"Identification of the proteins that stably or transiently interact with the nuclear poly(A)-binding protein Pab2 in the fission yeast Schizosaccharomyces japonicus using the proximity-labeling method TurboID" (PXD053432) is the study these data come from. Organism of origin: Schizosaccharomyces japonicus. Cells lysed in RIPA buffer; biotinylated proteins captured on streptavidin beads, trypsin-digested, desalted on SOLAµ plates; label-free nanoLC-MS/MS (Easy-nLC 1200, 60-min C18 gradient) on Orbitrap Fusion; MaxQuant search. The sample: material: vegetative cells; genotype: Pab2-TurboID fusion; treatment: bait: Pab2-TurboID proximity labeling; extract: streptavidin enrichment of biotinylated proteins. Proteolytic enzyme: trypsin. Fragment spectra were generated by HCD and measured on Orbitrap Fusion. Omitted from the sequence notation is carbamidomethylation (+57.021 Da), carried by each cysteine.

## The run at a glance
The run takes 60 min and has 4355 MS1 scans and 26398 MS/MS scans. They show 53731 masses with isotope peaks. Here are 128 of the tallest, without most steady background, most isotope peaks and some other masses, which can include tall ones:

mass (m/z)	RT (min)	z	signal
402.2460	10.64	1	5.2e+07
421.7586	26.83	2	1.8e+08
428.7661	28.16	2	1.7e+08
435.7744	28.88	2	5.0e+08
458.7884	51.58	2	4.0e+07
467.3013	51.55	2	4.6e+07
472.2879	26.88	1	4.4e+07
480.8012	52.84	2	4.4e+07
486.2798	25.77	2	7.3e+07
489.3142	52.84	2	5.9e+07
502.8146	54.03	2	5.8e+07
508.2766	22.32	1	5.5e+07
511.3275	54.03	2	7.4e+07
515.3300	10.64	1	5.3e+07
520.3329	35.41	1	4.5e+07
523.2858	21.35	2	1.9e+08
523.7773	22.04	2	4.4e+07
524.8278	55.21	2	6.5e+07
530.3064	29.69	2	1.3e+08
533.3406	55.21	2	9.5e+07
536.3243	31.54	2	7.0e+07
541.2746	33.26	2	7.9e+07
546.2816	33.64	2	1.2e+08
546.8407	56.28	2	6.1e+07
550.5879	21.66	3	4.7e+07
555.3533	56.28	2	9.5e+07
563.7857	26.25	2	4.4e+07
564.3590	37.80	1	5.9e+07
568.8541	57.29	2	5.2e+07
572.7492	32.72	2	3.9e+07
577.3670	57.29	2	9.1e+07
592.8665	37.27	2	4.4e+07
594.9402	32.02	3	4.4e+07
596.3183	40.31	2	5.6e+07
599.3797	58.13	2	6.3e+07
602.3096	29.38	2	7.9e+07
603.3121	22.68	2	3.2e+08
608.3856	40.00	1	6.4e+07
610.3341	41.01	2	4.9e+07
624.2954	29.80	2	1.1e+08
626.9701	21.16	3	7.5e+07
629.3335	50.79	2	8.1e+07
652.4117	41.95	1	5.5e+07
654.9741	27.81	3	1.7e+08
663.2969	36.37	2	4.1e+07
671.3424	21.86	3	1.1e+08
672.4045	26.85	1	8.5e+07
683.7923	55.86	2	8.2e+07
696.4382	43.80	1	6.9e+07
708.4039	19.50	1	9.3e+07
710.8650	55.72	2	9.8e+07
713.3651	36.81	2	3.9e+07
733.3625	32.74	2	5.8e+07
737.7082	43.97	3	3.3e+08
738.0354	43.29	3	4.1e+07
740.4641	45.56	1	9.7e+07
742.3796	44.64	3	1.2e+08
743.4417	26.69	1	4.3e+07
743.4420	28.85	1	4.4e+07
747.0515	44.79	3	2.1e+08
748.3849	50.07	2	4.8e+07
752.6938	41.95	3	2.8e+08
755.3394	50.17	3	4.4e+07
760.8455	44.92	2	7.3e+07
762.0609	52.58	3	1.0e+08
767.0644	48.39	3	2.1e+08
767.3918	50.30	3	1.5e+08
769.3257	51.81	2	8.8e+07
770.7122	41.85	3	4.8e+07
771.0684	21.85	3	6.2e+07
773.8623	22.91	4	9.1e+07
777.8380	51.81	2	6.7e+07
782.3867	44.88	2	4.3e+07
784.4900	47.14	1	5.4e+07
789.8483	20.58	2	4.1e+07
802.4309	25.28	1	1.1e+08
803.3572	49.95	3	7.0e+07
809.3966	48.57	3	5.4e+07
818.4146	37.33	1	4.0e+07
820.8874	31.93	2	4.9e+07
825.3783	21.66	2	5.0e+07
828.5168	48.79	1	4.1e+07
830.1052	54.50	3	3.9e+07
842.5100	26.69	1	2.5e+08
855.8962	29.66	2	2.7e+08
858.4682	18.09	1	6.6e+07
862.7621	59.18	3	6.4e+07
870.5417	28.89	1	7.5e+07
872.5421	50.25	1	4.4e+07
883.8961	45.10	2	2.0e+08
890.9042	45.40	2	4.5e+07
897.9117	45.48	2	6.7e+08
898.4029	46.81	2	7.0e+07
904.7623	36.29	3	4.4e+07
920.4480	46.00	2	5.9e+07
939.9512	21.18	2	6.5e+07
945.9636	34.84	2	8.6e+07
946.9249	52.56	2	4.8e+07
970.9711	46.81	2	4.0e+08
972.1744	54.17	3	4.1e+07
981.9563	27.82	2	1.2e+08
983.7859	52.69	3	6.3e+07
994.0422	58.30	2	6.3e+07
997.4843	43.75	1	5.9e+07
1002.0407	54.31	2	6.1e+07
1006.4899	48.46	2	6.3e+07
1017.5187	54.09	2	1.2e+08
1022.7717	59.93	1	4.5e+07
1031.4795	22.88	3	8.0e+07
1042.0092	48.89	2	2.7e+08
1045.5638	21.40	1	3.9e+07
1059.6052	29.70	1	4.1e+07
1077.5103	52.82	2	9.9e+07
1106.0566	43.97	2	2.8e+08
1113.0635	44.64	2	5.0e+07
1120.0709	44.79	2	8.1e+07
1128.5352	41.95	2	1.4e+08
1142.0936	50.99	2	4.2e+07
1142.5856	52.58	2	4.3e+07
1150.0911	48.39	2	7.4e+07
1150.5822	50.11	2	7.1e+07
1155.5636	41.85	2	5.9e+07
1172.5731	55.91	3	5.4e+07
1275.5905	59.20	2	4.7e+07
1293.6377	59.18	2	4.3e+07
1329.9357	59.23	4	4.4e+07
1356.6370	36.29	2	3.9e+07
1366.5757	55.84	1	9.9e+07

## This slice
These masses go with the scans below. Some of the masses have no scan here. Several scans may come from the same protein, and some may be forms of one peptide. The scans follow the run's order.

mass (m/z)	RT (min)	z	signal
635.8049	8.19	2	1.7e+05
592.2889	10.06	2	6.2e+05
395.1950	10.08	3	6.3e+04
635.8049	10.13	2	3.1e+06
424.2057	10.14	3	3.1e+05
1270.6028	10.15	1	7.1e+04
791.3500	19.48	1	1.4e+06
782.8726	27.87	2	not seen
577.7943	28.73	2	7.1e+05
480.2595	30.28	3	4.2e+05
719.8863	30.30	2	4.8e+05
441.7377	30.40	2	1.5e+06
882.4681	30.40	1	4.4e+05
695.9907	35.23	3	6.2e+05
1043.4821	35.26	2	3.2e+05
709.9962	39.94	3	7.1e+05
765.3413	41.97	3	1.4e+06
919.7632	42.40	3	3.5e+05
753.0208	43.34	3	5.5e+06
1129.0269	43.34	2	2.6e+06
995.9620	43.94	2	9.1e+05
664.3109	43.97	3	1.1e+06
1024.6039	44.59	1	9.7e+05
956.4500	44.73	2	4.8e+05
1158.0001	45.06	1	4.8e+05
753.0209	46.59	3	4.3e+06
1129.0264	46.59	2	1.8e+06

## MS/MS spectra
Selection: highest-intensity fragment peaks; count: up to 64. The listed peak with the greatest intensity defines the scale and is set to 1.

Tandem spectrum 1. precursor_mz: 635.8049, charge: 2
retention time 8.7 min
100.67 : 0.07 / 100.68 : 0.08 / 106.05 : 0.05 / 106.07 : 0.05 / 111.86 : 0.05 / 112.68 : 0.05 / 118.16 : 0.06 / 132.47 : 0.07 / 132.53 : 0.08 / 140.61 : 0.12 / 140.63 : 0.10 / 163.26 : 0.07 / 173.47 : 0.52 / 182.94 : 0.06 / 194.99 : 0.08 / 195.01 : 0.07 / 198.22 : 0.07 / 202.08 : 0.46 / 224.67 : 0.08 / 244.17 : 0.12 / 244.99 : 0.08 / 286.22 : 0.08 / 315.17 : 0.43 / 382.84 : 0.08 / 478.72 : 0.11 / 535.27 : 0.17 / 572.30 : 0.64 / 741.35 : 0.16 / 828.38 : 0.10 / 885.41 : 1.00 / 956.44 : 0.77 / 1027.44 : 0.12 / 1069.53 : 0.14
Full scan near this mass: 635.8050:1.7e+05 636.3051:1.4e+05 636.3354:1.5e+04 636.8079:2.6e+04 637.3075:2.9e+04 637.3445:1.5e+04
Proposed peptide: SNLAGSGSHSEPK - 0.99
Protein: Reticulon-like protein (rtn1, B6JZ25)
Annotated peaks: 202.08 [b2] | 244.17 [y2] | 315.17 [b3] | 478.72 [y10++] | 535.27 [y11++] | 741.35 [y7] | 828.38 [y8] | 885.41 [y9] | 956.44 [y10] | 1027.44 [b11] | 1069.53 [y11]

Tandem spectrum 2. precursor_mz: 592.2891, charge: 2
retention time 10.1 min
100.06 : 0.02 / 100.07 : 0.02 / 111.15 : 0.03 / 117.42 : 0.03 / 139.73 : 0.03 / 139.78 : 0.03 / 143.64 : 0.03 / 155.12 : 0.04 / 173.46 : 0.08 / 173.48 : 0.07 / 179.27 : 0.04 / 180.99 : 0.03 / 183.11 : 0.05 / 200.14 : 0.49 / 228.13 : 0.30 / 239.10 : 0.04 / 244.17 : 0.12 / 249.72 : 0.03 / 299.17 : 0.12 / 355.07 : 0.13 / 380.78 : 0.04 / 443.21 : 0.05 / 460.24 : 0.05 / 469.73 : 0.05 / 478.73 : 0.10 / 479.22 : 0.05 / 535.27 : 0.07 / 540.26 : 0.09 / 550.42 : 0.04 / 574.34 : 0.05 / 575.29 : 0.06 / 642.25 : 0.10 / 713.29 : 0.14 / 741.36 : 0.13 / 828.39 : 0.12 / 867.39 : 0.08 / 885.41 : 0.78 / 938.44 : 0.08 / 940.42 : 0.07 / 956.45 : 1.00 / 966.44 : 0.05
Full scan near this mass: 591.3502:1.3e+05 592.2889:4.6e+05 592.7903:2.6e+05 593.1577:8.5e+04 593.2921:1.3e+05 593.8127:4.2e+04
Against scan 1, this peptide measures about 87.03 Da lighter. The peaks in common include that scan's y2, y7, y8, y9, y10, y10++ and y11++. Moved by the same mass: that scan's b3 to 228.13 (b2 here), b11 to 940.42 (b10 here).
Proposed peptide: NLAGSGSHSEPK - 0.99
Protein: Reticulon-like protein (rtn1, B6JZ25)
Annotated peaks: 200.14 [a2] | 228.13 [b2] | 244.17 [y2] | 299.17 [b3] | 460.24 [y4] | 469.73 [y10-H2O++] | 478.73 [y10++] | 535.27 [y11++] | 741.36 [y7] | 828.39 [y8] | 867.39 [y9-H2O] | 885.41 [y9] | 938.44 [y10-H2O] | 940.42 [b10] | 956.45 [y10]

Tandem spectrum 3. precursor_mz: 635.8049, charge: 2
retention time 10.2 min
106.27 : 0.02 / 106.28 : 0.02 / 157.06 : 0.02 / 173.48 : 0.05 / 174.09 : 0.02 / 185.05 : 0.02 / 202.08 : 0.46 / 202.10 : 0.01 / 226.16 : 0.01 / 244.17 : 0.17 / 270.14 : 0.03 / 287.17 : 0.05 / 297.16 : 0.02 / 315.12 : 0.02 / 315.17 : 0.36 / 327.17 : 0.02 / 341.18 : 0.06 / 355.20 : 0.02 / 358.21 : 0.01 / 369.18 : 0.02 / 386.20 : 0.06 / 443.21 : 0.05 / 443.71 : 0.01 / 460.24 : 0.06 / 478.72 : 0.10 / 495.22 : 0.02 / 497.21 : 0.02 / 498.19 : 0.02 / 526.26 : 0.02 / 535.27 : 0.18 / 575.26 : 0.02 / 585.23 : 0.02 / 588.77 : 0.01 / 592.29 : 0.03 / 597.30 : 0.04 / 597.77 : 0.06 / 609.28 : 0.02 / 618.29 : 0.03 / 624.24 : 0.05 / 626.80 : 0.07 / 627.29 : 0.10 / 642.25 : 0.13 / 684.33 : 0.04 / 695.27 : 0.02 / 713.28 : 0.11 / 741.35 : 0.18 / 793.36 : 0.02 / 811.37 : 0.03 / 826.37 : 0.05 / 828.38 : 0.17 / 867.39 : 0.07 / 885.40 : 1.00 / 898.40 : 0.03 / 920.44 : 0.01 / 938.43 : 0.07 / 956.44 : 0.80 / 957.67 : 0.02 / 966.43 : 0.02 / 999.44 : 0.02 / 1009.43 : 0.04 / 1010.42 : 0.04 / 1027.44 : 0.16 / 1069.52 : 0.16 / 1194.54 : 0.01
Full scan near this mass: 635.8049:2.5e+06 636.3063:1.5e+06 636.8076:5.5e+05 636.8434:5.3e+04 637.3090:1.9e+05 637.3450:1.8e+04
The same precursor as scan 1, but 2 min later. The peaks in common include that scan's y2, y7, y8, y9, y10, y10++, y11 and y11++.
Proposed peptide: SNLAGSGSHSEPK - 0.99
Protein: Reticulon-like protein (rtn1, B6JZ25)
Annotated peaks: 174.09 [a2] | 185.05 [b2-NH3] | 202.08 [b2] | 226.16 [y2-H2O] | 244.17 [y2] | 287.17 [a3] | 297.16 [b3-H2O] | 315.17 [b3] | 355.20 [y3-H2O] | 358.21 [a4] | 369.18 [b4-NH3] | 386.20 [b4] | 460.24 [y4] | 478.72 [y10++] | 526.26 [y11-H2O++] | 535.27 [y11++] | 592.29 [y12++] | 597.30 [y5] | 626.80 [p-H2O++] | 627.29 [p-NH3++] | 684.33 [y6] | 741.35 [y7] | 793.36 [b9-H2O] | 811.37 [b9] | 828.38 [y8] | 867.39 [y9-H2O] | 885.40 [y9] | 898.40 [b10] | 938.43 [y10-H2O] | 956.44 [y10] | 999.44 [a11] | 1009.43 [b11-H2O] | 1010.42 [b11-NH3] | 1027.44 [b11] | 1069.52 [y11]

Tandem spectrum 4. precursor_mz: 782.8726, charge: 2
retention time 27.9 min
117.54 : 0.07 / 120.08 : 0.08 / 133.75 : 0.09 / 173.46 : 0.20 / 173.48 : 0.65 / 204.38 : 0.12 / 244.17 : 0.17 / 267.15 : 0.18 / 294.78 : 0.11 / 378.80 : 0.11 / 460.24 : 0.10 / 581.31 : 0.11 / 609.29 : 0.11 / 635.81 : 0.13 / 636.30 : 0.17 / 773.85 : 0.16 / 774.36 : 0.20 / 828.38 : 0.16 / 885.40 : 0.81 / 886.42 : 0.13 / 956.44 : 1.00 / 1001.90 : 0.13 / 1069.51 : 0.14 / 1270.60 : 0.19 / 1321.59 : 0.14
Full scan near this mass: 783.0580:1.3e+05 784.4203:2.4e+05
Relative to scan 1, the neutral mass is about 294.14 Da heavier. The peaks in common include that scan's y2, y8, y9, y10 and y11. Moved by the same mass: that scan's b11 to 1321.59 (b13 here).
Proposed peptide: FFSNLAGSGSHSEPK - 0.99
Protein: Reticulon-like protein (rtn1, B6JZ25)
Annotated peaks: 120.08 [Imm-F] | 244.17 [y2] | 267.15 [a2] | 460.24 [y4] | 635.81 [y13++] | 636.30 [y13++ 13C] | 773.85 [p-H2O++] | 774.36 [p-NH3++] | 828.38 [y8] | 885.40 [y9] | 956.44 [y10] | 1069.51 [y11] | 1270.60 [y13] | 1321.59 [b13]

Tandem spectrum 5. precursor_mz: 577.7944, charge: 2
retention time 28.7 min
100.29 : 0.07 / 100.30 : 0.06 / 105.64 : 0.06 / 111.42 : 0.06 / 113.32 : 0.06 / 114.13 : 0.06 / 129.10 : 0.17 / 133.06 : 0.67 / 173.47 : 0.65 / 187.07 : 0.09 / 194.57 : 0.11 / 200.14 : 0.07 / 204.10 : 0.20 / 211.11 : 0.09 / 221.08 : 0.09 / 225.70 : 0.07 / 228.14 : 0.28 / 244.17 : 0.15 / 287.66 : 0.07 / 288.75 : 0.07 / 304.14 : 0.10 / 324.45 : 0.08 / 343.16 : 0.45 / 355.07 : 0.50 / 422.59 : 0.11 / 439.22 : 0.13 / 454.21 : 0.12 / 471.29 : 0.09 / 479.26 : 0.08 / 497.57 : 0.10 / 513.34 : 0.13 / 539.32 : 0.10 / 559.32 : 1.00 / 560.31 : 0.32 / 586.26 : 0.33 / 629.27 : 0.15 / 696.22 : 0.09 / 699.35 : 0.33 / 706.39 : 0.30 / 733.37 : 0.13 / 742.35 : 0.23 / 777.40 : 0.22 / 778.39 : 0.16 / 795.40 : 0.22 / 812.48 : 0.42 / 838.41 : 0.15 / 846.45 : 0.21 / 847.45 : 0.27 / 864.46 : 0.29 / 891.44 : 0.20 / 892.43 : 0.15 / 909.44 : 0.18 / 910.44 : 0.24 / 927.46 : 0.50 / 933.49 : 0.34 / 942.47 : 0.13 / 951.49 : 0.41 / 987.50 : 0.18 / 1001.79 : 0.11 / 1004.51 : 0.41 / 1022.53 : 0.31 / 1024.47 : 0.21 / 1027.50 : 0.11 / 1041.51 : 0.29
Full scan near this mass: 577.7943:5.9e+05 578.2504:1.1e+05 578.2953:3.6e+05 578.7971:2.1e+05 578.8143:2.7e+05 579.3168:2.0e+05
Proposed peptide: LNDLLHSASAN - 0.99
Protein: Reticulon-like protein (rtn1, B6JZ25)
Annotated peaks: 133.06 [y1] | 187.07 [y2-NH3] | 200.14 [a2] | 204.10 [y2] | 211.11 [b2-NH3] | 228.14 [b2] | 343.16 [b3] | 439.22 [b4-NH3] | 479.26 [internal DLLH] | 586.26 [y6] | 699.35 [y7] | 706.39 [b6] | 795.40 [y8-NH3] | 846.45 [b8-H2O] | 864.46 [b8] | 909.44 [y9-H2O] | 910.44 [y9-NH3] | 927.46 [y9] | 933.49 [b9-H2O] | 951.49 [b9] | 1004.51 [b10-H2O] | 1022.53 [b10] | 1024.47 [y10-NH3] | 1041.51 [y10]

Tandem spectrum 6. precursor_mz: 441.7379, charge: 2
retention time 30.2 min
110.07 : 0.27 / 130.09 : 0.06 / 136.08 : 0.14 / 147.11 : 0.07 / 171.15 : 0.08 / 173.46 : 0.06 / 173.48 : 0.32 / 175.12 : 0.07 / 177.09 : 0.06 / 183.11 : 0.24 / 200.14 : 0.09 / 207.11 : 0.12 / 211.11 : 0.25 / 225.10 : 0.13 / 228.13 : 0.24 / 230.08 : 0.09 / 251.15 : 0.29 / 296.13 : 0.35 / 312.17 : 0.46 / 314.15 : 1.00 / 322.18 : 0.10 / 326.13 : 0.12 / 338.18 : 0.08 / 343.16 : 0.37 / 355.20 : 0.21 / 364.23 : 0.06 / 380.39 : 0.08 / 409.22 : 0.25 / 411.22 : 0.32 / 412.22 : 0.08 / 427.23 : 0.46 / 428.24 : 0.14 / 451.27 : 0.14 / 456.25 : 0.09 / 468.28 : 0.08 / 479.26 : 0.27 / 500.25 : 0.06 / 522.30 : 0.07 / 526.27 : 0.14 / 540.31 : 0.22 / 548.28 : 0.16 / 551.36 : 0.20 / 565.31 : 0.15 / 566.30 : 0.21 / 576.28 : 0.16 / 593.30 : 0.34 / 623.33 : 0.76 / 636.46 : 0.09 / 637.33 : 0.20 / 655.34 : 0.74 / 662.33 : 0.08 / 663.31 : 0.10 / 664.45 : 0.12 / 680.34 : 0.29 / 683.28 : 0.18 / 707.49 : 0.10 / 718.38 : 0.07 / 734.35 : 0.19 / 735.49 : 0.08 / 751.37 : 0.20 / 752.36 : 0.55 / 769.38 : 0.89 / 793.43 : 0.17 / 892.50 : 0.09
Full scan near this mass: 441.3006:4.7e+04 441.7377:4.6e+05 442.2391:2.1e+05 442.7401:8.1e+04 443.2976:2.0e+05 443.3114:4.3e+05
Compared with scan 5, this peptide measures about 272.11 Da lighter. The peaks in common include scan 5's b2 and b3. Shifted by that mass: scan 5's y6 to 314.15 (y3 here), y7 to 427.23 (y4 here), y9 to 655.34 (y6 here), y10 to 769.38 (y7 here).
Proposed peptide: LNDLLHSA - 0.99
Protein: Reticulon-like protein (rtn1, B6JZ25)
Annotated peaks: 110.07 [Imm-H] | 177.09 [y2] | 200.14 [a2] | 211.11 [b2-NH3] | 225.10 [internal HS] | 228.13 [b2] | 230.08 [internal ND] | 251.15 [internal LH] | 296.13 [y3-H2O] | 314.15 [y3] | 326.13 [b3-NH3] | 338.18 [internal LHS] | 343.16 [b3] | 364.23 [internal LLH] | 409.22 [y4-H2O] | 427.23 [y4] | 451.27 [internal LLHS] | 456.25 [b4] | 479.26 [internal DLLH] | 522.30 [y5-H2O] | 540.31 [y5] | 637.33 [y6-H2O] | 655.34 [y6] | 751.37 [y7-H2O] | 752.36 [y7-NH3] | 769.38 [y7] | 793.43 [b7]

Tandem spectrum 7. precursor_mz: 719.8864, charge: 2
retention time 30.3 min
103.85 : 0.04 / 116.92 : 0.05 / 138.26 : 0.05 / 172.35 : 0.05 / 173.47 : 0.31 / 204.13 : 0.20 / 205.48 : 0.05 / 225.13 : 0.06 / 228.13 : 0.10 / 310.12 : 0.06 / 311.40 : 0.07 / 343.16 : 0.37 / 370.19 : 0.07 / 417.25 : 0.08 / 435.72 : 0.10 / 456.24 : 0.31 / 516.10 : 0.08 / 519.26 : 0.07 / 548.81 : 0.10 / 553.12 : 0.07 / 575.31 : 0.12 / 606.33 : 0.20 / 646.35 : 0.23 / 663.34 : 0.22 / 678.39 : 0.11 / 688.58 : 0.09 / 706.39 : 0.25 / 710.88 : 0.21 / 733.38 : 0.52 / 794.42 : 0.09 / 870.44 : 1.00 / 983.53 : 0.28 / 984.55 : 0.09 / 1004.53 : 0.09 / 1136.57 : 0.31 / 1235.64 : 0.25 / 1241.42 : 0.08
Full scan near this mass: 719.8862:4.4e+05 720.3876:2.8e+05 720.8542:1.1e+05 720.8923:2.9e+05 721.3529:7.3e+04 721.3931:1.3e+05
Compared with scan 5, the neutral mass is about 284.18 Da heavier. Shared peaks include that scan's b2, b3 and b6. Moved by the same mass: scan 5's y1 to 417.25 (y4 here), y6 to 870.44 (y9 here), y7 to 983.53 (y10 here).
Proposed peptide: LNDLLHSASANVGK - 0.99
Protein: Reticulon-like protein (rtn1, B6JZ25)
Annotated peaks: 204.13 [y2] | 228.13 [b2] | 343.16 [b3] | 417.25 [y4] | 435.72 [y9++] | 456.24 [b4] | 548.81 [y11++] | 575.31 [y6] | 606.33 [y12++] | 646.35 [y7] | 663.34 [y13++] | 678.39 [a6] | 706.39 [b6] | 710.88 [p-H2O++] | 733.38 [y8] | 870.44 [y9] | 983.53 [y10] | 1136.57 [b11] | 1235.64 [b12]

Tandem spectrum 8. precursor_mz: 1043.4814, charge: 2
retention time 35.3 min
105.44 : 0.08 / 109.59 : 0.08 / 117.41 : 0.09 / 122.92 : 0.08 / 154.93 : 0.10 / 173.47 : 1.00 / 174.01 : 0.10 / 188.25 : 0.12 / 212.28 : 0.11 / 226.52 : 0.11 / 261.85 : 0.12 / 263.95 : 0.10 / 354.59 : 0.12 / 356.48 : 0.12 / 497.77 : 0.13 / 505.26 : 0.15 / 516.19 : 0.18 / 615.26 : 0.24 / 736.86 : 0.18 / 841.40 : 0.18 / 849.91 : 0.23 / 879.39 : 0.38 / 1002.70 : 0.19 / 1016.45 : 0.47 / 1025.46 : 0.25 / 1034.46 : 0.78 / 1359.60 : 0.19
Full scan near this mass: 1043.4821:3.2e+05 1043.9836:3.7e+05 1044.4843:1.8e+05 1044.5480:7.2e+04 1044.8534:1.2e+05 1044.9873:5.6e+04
Proposed peptide: EEEQVLDNLHSATDAASEK - 0.90
Protein: Reticulon-like protein (rtn1, B6JZ25)
Annotated peaks: 505.26 [y5] | 516.19 [b4] | 615.26 [b5] | 841.40 [y16-NH3++] | 849.91 [y16++] | 879.39 [y9] | 1016.45 [y10] | 1034.46 [p-H2O++]

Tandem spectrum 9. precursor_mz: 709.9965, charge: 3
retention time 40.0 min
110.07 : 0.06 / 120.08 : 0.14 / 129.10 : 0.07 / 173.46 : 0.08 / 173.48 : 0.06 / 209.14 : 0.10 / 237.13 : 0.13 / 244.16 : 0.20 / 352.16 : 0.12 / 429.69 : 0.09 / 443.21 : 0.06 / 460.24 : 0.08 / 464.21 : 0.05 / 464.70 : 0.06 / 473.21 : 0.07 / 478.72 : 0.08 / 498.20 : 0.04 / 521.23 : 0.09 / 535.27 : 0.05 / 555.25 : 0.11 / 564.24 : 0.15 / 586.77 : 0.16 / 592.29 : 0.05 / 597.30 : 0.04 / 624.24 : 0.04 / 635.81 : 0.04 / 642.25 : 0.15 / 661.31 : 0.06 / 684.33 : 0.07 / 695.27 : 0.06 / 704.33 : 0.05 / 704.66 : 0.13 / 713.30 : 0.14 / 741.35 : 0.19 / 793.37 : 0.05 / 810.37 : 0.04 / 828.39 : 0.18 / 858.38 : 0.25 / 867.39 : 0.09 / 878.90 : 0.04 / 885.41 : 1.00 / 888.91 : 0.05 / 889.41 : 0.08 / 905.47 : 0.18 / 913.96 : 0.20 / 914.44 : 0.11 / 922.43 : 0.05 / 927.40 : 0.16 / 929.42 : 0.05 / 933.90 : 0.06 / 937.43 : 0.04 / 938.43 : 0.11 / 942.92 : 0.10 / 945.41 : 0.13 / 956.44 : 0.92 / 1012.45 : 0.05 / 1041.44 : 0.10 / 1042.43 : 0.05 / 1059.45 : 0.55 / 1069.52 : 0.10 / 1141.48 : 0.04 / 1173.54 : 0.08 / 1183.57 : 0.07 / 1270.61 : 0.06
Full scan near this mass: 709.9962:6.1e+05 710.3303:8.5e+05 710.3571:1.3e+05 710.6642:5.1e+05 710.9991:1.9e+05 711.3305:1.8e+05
Relative to scan 4, this peptide measures about 563.24 Da heavier. Recurring here: that scan's y2, y4, y8, y9, y10, y11, y13 and y13++.
Proposed peptide: HVDPDFFSNLAGSGSHSEPK - 0.99
Protein: Reticulon-like protein (rtn1, B6JZ25)
Annotated peaks: 110.07 [Imm-H] | 120.08 [Imm-F] | 129.10 [y1-H2O] | 209.14 [a2] | 237.13 [b2] | 244.16 [y2] | 352.16 [b3] | 429.69 [b7++] | 443.21 [y9++] | 460.24 [y4] | 464.21 [b8-H2O++] | 464.70 [b8-H2O++ 13C] | 473.21 [b8++] | 478.72 [y10++] | 521.23 [b9-H2O++] | 535.27 [y11++] | 564.24 [b5] | 586.77 [b10++] | 592.29 [y12++] | 597.30 [y5] | 635.81 [y13++] | 684.33 [y6] | 704.33 [p-NH3+++] | 741.35 [y7] | 810.37 [y8-H2O] | 828.39 [y8] | 858.38 [b7] | 867.39 [y9-H2O] | 885.41 [y9] | 888.91 [y17++] | 927.40 [b8-H2O] | 933.90 [b18-H2O++] | 937.43 [y18-H2O++] | 938.43 [y10-H2O] | 942.92 [b18++] | 945.41 [b8] | 956.44 [y10] | 1041.44 [b9-H2O] | 1042.43 [b9-NH3] | 1059.45 [b9] | 1069.52 [y11] | 1183.57 [y12] | 1270.61 [y13]

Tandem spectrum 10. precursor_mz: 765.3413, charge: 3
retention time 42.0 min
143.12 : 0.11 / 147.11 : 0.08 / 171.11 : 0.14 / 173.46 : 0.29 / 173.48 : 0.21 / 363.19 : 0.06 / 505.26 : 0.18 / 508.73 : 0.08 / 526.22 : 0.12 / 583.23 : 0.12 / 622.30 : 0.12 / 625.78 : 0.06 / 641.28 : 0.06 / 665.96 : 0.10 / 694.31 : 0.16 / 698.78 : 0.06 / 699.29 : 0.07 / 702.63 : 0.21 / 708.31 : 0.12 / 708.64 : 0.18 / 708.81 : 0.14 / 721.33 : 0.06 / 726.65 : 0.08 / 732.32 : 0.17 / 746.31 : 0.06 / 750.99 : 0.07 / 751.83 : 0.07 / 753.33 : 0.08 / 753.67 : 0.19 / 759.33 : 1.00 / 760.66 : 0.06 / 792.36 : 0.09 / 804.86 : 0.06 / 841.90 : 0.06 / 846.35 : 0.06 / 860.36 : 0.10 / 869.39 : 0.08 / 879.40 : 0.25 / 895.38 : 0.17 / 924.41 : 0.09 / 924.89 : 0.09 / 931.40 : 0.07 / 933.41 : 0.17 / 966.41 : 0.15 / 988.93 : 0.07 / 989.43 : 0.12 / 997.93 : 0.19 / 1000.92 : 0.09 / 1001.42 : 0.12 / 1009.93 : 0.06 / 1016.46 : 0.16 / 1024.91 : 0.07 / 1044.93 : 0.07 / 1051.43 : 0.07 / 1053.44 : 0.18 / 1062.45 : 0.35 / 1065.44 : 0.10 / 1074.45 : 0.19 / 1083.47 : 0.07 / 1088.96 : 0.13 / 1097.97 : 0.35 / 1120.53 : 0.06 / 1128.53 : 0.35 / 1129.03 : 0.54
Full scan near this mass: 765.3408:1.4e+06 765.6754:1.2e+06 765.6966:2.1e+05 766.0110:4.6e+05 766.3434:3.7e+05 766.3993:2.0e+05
Relative to scan 8, this peptide measures about 208.05 Da heavier. Recurring here: that scan's y5, y9 and y10.
Proposed peptide: VAEEEQVLDNLHSATDAASEK plus a calcium ion in place of two protons (+37.947 Da), site not determined - 0.90
Protein: Reticulon-like protein (rtn1, B6JZ25)
Annotated peaks: 143.12 [a2] | 147.11 [y1] | 171.11 [b2] | 363.19 [y3] | 505.26 [y5] | 508.73 [y10++] | 622.30 [y12++] | 698.78 [y13++] | 699.29 [b12-H2O++] | 708.31 [b12++] | 708.64 [y19+++] | 708.81 [b12++ 13C] | 721.33 [y7] | 732.32 [y20+++] | 746.31 [y14-H2O++] | 751.83 [b13++] | 759.33 [p-H2O+++] | 792.36 [y8] | 804.86 [y15++] | 860.36 [y16-NH3++] | 879.40 [y9] | 895.38 [b16++] | 924.41 [y17-H2O++] | 924.89 [y17-NH3++] | 933.41 [y17++] | 966.41 [b18++] | 988.93 [y18-H2O++] | 989.43 [y18-NH3++] | 997.93 [y18++] | 1000.92 [b19-H2O++] | 1001.42 [b19-NH3++] | 1009.93 [b19++] | 1016.46 [y10] | 1051.43 [b9] | 1053.44 [y19-H2O++] | 1062.45 [y19++] | 1065.44 [b20-H2O++] | 1074.45 [b20++] | 1088.96 [y20-H2O++] | 1097.97 [y20++]

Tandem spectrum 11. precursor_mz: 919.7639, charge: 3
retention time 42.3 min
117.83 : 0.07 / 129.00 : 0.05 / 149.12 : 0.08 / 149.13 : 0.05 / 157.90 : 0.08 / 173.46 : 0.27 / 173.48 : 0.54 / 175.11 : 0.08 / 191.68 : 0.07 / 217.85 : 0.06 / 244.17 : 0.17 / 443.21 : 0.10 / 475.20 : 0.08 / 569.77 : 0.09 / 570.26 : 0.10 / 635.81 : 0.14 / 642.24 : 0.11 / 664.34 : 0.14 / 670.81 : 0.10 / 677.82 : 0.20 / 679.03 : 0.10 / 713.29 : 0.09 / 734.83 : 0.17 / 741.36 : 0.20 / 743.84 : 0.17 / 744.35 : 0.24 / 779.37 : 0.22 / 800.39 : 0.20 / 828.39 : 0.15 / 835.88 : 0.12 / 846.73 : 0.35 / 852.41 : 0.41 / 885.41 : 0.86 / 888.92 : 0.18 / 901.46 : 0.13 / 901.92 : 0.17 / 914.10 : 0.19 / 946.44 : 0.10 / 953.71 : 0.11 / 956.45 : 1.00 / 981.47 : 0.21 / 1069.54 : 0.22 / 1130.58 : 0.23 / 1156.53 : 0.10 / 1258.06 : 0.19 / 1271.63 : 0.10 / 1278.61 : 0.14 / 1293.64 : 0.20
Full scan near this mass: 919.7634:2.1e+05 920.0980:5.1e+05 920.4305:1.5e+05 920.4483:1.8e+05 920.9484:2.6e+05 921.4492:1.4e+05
Against scan 9, this peptide measures about 629.30 Da heavier. Recurring here: scan 9's y7, y8, y9, y9++, y10, y11, y13++ and y17++. Shifted by that mass, divided by the ion's charge: that scan's b3 to 981.47 (b10 here), b7++ to 744.35 (b14++ here).
Proposed peptide: TTPATSAHVDPDFFSNLAGSGSHSEPK - 0.90
Protein: Reticulon-like protein (rtn1, B6JZ25)
Annotated peaks: 175.11 [a2] | 244.17 [y2] | 443.21 [y9++] | 635.81 [y13++] | 670.81 [b13++] | 741.36 [y7] | 744.35 [b14++] | 828.39 [y8] | 835.88 [b16-H2O++] | 852.41 [y25+++] | 885.41 [y9] | 888.92 [y17++] | 914.10 [p-NH3+++] | 946.44 [y18++] | 956.45 [y10] | 981.47 [b10] | 1069.54 [y11]

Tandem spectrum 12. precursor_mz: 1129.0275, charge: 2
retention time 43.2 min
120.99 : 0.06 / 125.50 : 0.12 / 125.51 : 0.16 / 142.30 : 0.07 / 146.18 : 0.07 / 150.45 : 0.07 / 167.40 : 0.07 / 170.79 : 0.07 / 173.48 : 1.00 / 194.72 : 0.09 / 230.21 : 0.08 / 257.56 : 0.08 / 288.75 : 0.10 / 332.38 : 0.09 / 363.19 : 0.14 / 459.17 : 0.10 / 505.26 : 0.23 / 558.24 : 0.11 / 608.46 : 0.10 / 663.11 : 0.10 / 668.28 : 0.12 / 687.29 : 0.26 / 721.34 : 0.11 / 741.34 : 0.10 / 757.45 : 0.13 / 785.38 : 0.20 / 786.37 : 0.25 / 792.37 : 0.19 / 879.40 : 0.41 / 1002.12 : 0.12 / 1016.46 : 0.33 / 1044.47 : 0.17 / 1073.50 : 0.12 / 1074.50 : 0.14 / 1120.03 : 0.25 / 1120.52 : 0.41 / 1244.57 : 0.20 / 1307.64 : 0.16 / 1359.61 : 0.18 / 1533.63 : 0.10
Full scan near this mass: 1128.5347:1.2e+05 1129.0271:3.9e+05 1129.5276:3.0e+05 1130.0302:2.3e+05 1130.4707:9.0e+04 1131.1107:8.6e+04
Relative to scan 10, this peptide measures about 36.96 Da lighter. Shared peaks include scan 10's y3, y5, y7, y8, y9 and y10. Moved by the same mass, divided by the ion's charge: scan 10's y15++ to 786.37.
Proposed peptide: VAEEEQVLDN(deam)LHSATDAASEK - 0.95
Protein: Reticulon-like protein (rtn1, B6JZ25)
Annotated peaks: 363.19 [y3] | 459.17 [internal AEEE] | 505.26 [y5] | 558.24 [b5] | 668.28 [b6-H2O] | 721.34 [y7] | 785.38 [b7] | 786.37 [y15++] | 792.37 [y8] | 879.40 [y9] | 1016.46 [y10] | 1120.03 [p-H2O++] | 1120.52 [p-NH3++] | 1244.57 [y12] | 1359.61 [y13]

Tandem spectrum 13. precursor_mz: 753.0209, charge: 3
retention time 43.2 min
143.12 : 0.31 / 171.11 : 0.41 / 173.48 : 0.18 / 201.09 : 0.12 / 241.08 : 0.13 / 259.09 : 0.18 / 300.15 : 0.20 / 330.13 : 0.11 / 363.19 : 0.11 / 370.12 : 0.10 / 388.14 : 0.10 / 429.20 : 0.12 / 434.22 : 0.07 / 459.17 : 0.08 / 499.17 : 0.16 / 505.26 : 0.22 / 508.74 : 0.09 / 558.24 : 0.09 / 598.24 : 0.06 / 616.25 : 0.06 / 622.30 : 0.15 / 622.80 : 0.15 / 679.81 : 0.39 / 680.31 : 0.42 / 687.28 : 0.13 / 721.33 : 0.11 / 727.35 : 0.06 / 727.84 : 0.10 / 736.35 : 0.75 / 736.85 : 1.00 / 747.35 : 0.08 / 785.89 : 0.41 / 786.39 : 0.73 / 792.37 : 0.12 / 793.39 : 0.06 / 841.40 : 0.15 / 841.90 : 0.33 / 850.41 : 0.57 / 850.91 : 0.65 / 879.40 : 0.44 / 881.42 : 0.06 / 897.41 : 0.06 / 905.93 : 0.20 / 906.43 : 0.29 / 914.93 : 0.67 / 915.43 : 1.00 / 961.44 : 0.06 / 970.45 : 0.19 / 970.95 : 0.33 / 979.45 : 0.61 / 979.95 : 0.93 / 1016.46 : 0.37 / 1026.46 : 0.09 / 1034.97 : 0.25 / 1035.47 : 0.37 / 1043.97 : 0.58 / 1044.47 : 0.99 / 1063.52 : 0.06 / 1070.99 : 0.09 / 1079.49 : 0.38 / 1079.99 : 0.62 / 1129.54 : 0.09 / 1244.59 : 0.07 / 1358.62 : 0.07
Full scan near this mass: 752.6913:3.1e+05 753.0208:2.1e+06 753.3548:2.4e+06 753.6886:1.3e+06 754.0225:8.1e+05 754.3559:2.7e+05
The same neutral mass as scan 12, in a different charge state and at about the same time. A modification may sit on another residue here, which would move the fragments between the two sites. Recurring here: that scan's b5, y3, y5, y7, y8, y9 and y10.
Proposed peptide: VAEEEQ(deam)VLDNLHSATDAASEK - 0.99
Protein: Reticulon-like protein (rtn1, B6JZ25)
Annotated peaks: 143.12 [a2] | 171.11 [b2] | 201.09 [internal AE] | 241.08 [internal EE-H2O] | 259.09 [internal EE] | 300.15 [b3] | 330.13 [internal AEE] | 363.19 [y3] | 370.12 [internal EEE-H2O] | 388.14 [internal EEE] | 429.20 [b4] | 434.22 [y4] | 459.17 [internal AEEE] | 505.26 [y5] | 508.74 [y10++] | 558.24 [b5] | 622.30 [y12++] | 622.80 [y12++ 13C] | 679.81 [y13++] | 680.31 [y13++ 13C] | 687.28 [b6] | 721.33 [y7] | 727.35 [y14-H2O++] | 727.84 [y14-NH3++] | 736.35 [y14++] | 736.85 [y14++ 13C] | 747.35 [p-NH3+++] | 785.89 [y15++] | 786.39 [y15++ 13C] | 792.37 [y8] | 841.40 [y16-H2O++] | 841.90 [y16-NH3++] | 850.41 [y16++] | 850.91 [y16++ 13C] | 879.40 [y9] | 881.42 [b8-H2O] | 905.93 [y17-H2O++] | 906.43 [y17-H2O++ 13C] | 914.93 [y17++] | 915.43 [y17++ 13C] | 970.45 [y18-H2O++] | 970.95 [y18-NH3++] | 979.45 [y18++] | 979.95 [y18++ 13C] | 1016.46 [y10] | 1034.97 [y19-H2O++] | 1035.47 [y19-NH3++] | 1043.97 [y19++] | 1044.47 [y19++ 13C] | 1079.49 [y20++] | 1079.99 [y20++ 13C] | 1129.54 [y11] | 1358.62 [y13]

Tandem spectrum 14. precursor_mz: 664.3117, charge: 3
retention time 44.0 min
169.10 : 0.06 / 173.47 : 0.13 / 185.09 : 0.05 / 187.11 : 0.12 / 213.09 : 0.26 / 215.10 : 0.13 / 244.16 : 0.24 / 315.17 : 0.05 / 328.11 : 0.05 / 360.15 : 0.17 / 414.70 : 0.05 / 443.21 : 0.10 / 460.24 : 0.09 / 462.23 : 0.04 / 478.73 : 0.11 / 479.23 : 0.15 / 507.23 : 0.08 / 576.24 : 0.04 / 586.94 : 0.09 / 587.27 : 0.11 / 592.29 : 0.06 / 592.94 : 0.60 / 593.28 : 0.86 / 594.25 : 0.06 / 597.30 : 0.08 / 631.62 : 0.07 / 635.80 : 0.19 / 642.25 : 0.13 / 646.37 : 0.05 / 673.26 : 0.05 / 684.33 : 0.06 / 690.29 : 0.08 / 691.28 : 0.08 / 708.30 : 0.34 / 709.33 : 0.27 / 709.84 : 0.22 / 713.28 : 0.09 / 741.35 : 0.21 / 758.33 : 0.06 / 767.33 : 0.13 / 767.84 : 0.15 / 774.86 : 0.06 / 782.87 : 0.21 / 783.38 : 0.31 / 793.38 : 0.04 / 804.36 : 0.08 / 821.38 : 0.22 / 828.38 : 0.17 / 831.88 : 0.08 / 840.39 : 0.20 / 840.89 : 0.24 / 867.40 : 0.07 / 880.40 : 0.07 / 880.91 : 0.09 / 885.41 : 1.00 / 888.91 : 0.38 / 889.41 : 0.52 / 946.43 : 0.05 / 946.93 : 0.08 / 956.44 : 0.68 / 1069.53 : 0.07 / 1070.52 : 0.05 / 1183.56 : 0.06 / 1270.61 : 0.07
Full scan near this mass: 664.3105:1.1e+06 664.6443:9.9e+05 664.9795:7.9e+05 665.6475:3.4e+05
Relative to scan 9, the neutral mass is about 137.05 Da lighter. The peaks in common include that scan's y10, y10++, y11, y12, y12++, y13, y13++ and y17++. Shifted by that mass: scan 9's b3 to 215.10 (b2 here).
Proposed peptide: VDPDFFSNLAGSGSHSEPK - 0.99
Protein: Reticulon-like protein (rtn1, B6JZ25)
Annotated peaks: 185.09 [internal DP-CO] | 187.11 [y3++] | 213.09 [internal DP] | 215.10 [b2] | 244.16 [y2] | 315.17 [internal SNL] | 328.11 [internal DPD] | 360.15 [internal PDF] | 414.70 [y8++] | 443.21 [y9++] | 460.24 [y4] | 478.73 [y10++] | 507.23 [internal PDFF] | 592.29 [y12++] | 592.94 [y17+++] | 593.28 [y17+++ 13C] | 594.25 [internal PDFFS] | 597.30 [y5] | 635.80 [y13++] | 684.33 [y6] | 708.30 [internal PDFFSN] | 741.35 [y7] | 782.87 [y15++] | 783.38 [y15++ 13C] | 828.38 [y8] | 831.88 [y16-NH3++] | 840.39 [y16++] | 840.89 [y16++ 13C] | 867.40 [y9-H2O] | 880.40 [y17-NH3++] | 880.91 [y17-NH3++ 13C] | 885.41 [y9] | 888.91 [y17++] | 889.41 [y17++ 13C] | 946.43 [y18++] | 946.93 [y18++ 13C] | 956.44 [y10] | 1069.53 [y11] | 1183.56 [y12] | 1270.61 [y13]

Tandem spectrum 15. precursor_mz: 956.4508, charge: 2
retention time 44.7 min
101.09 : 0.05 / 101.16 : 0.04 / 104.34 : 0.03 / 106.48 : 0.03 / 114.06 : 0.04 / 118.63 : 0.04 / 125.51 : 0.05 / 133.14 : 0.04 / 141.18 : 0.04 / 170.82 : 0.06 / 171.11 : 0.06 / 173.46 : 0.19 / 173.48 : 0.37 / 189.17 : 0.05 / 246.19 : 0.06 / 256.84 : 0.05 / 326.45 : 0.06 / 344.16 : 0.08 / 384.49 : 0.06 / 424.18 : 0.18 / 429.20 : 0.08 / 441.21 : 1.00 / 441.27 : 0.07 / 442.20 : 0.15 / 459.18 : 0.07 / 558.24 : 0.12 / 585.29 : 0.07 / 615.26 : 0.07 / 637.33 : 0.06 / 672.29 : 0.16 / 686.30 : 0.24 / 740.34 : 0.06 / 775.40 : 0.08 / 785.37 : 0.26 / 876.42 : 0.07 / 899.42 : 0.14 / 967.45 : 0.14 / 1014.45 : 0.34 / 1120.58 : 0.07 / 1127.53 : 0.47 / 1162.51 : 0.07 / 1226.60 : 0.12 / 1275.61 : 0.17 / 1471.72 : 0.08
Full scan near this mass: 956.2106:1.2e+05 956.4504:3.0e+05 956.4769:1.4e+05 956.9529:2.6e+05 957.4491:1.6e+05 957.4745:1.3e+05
Compared with scan 12, this peptide measures about 345.15 Da lighter. Shared peaks include that scan's b5 and b7. Moved by the same mass: that scan's y12 to 899.42 (y9 here), y13 to 1014.45 (y10 here).
Proposed peptide: VAEEEQVLDNLHSATDAA - 0.99
Protein: Reticulon-like protein (rtn1, B6JZ25)
Annotated peaks: 171.11 [b2] | 429.20 [b4] | 441.21 [y9-H2O++] | 558.24 [b5] | 672.29 [y7] | 686.30 [b6] | 785.37 [b7] | 876.42 [b16++] | 899.42 [y9] | 1014.45 [y10] | 1127.53 [b10] | 1226.60 [y12]

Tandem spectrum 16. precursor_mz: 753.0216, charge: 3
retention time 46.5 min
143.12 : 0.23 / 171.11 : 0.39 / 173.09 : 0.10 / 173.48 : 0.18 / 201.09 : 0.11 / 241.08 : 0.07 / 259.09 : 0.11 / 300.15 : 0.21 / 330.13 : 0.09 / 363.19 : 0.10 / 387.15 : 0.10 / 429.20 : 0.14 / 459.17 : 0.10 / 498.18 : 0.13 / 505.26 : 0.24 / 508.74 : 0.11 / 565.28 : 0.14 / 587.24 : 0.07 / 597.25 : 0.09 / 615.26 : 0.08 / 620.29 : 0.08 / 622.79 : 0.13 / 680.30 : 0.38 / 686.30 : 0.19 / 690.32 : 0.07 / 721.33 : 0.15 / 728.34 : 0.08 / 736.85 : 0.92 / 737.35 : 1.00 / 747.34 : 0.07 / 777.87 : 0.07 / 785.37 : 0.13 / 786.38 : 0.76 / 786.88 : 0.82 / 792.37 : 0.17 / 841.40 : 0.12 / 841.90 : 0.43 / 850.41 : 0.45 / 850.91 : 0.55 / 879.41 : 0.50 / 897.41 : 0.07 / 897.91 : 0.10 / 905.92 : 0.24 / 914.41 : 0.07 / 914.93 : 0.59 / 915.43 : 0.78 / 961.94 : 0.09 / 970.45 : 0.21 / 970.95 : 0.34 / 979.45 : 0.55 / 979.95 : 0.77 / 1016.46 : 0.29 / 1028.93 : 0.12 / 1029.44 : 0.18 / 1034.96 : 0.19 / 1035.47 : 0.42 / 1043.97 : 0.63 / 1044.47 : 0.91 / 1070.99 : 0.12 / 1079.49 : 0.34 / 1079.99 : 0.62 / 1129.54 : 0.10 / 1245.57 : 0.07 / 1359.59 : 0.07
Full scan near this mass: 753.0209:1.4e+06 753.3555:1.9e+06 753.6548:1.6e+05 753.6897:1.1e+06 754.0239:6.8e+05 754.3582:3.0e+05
Same precursor as scan 13, but 3 min later. A modification may sit on another residue here, which would move the fragments between the two sites. Recurring here: that scan's y10, y10++, y11, y16++, y17++, y18++, y19++ and y20++.
Proposed peptide: VAEEEQVLDN(deam)LHSATDAASEK - 0.99
Protein: Reticulon-like protein (rtn1, B6JZ25)
Annotated peaks: 143.12 [a2] | 171.11 [b2] | 173.09 [y3-H2O++] | 201.09 [internal AE] | 241.08 [internal EE-H2O] | 259.09 [internal EE] | 300.15 [b3] | 330.13 [internal AEE] | 363.19 [y3] | 387.15 [internal EEQ] | 429.20 [b4] | 459.17 [internal AEEE] | 505.26 [y5] | 508.74 [y10++] | 565.28 [y11++] | 620.29 [y6] | 622.79 [y12++] | 680.30 [y13++] | 686.30 [b6] | 721.33 [y7] | 736.85 [y14++] | 737.35 [y14++ 13C] | 747.34 [p-NH3+++] | 777.87 [y15-NH3++] | 785.37 [b7] | 786.38 [y15++] | 786.88 [y15++ 13C] | 792.37 [y8] | 841.40 [y16-H2O++] | 841.90 [y16-NH3++] | 850.41 [y16++] | 850.91 [y16++ 13C] | 879.41 [y9] | 905.92 [y17-H2O++] | 914.93 [y17++] | 915.43 [y17++ 13C] | 970.45 [y18-H2O++] | 970.95 [y18-H2O++ 13C] | 979.45 [y18++] | 979.95 [y18++ 13C] | 1016.46 [y10] | 1034.96 [y19-H2O++] | 1035.47 [y19-NH3++] | 1043.97 [y19++] | 1044.47 [y19++ 13C] | 1070.99 [y20-NH3++] | 1079.49 [y20++] | 1079.99 [y20++ 13C] | 1129.54 [y11] | 1359.59 [y13]

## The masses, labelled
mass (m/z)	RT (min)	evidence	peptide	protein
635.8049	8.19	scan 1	SNLAGSGSHSEPK	rtn1
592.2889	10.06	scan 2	NLAGSGSHSEPK	rtn1
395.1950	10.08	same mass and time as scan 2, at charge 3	NLAGSGSHSEPK	rtn1
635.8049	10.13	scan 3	SNLAGSGSHSEPK	rtn1
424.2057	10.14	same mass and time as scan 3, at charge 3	SNLAGSGSHSEPK	rtn1
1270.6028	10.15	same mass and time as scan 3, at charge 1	SNLAGSGSHSEPK	rtn1
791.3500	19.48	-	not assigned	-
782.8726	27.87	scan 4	FFSNLAGSGSHSEPK	rtn1
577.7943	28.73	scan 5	LNDLLHSASAN	rtn1
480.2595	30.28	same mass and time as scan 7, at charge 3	LNDLLHSASANVGK	rtn1
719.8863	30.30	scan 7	LNDLLHSASANVGK	rtn1
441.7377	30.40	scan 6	LNDLLHSA	rtn1
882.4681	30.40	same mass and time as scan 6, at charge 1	LNDLLHSA	rtn1
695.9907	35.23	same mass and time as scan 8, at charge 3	EEEQVLDNLHSATDAASEK	rtn1
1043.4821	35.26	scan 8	EEEQVLDNLHSATDAASEK	rtn1
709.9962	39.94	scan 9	HVDPDFFSNLAGSGSHSEPK	rtn1
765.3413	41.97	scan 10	VAEEEQVLDNLHSATDAASEK with a calcium ion in place of two protons (+37.947 Da); the site is not settled	rtn1
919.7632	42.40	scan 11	TTPATSAHVDPDFFSNLAGSGSHSEPK	rtn1
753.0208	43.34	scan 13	VAEEEQ(deam)VLDNLHSATDAASEK	rtn1
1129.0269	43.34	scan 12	VAEEEQVLDN(deam)LHSATDAASEK	rtn1
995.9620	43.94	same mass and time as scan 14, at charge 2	VDPDFFSNLAGSGSHSEPK	rtn1
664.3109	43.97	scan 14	VDPDFFSNLAGSGSHSEPK	rtn1
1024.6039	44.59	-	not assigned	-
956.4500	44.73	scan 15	VAEEEQVLDNLHSATDAA	rtn1
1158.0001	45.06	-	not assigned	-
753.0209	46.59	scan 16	VAEEEQVLDN(deam)LHSATDAASEK	rtn1
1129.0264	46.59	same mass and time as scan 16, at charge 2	VAEEEQVLDN(deam)LHSATDAASEK	rtn1

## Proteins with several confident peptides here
- Scans 1, 2, 3, 4, 5, 6, 7, 8, 9, 10, 11, 12, 13, 14, 15 and 16: 12 peptides of Reticulon-like protein (rtn1, B6JZ25). These scans cover residues 17-78 of its 425 residues.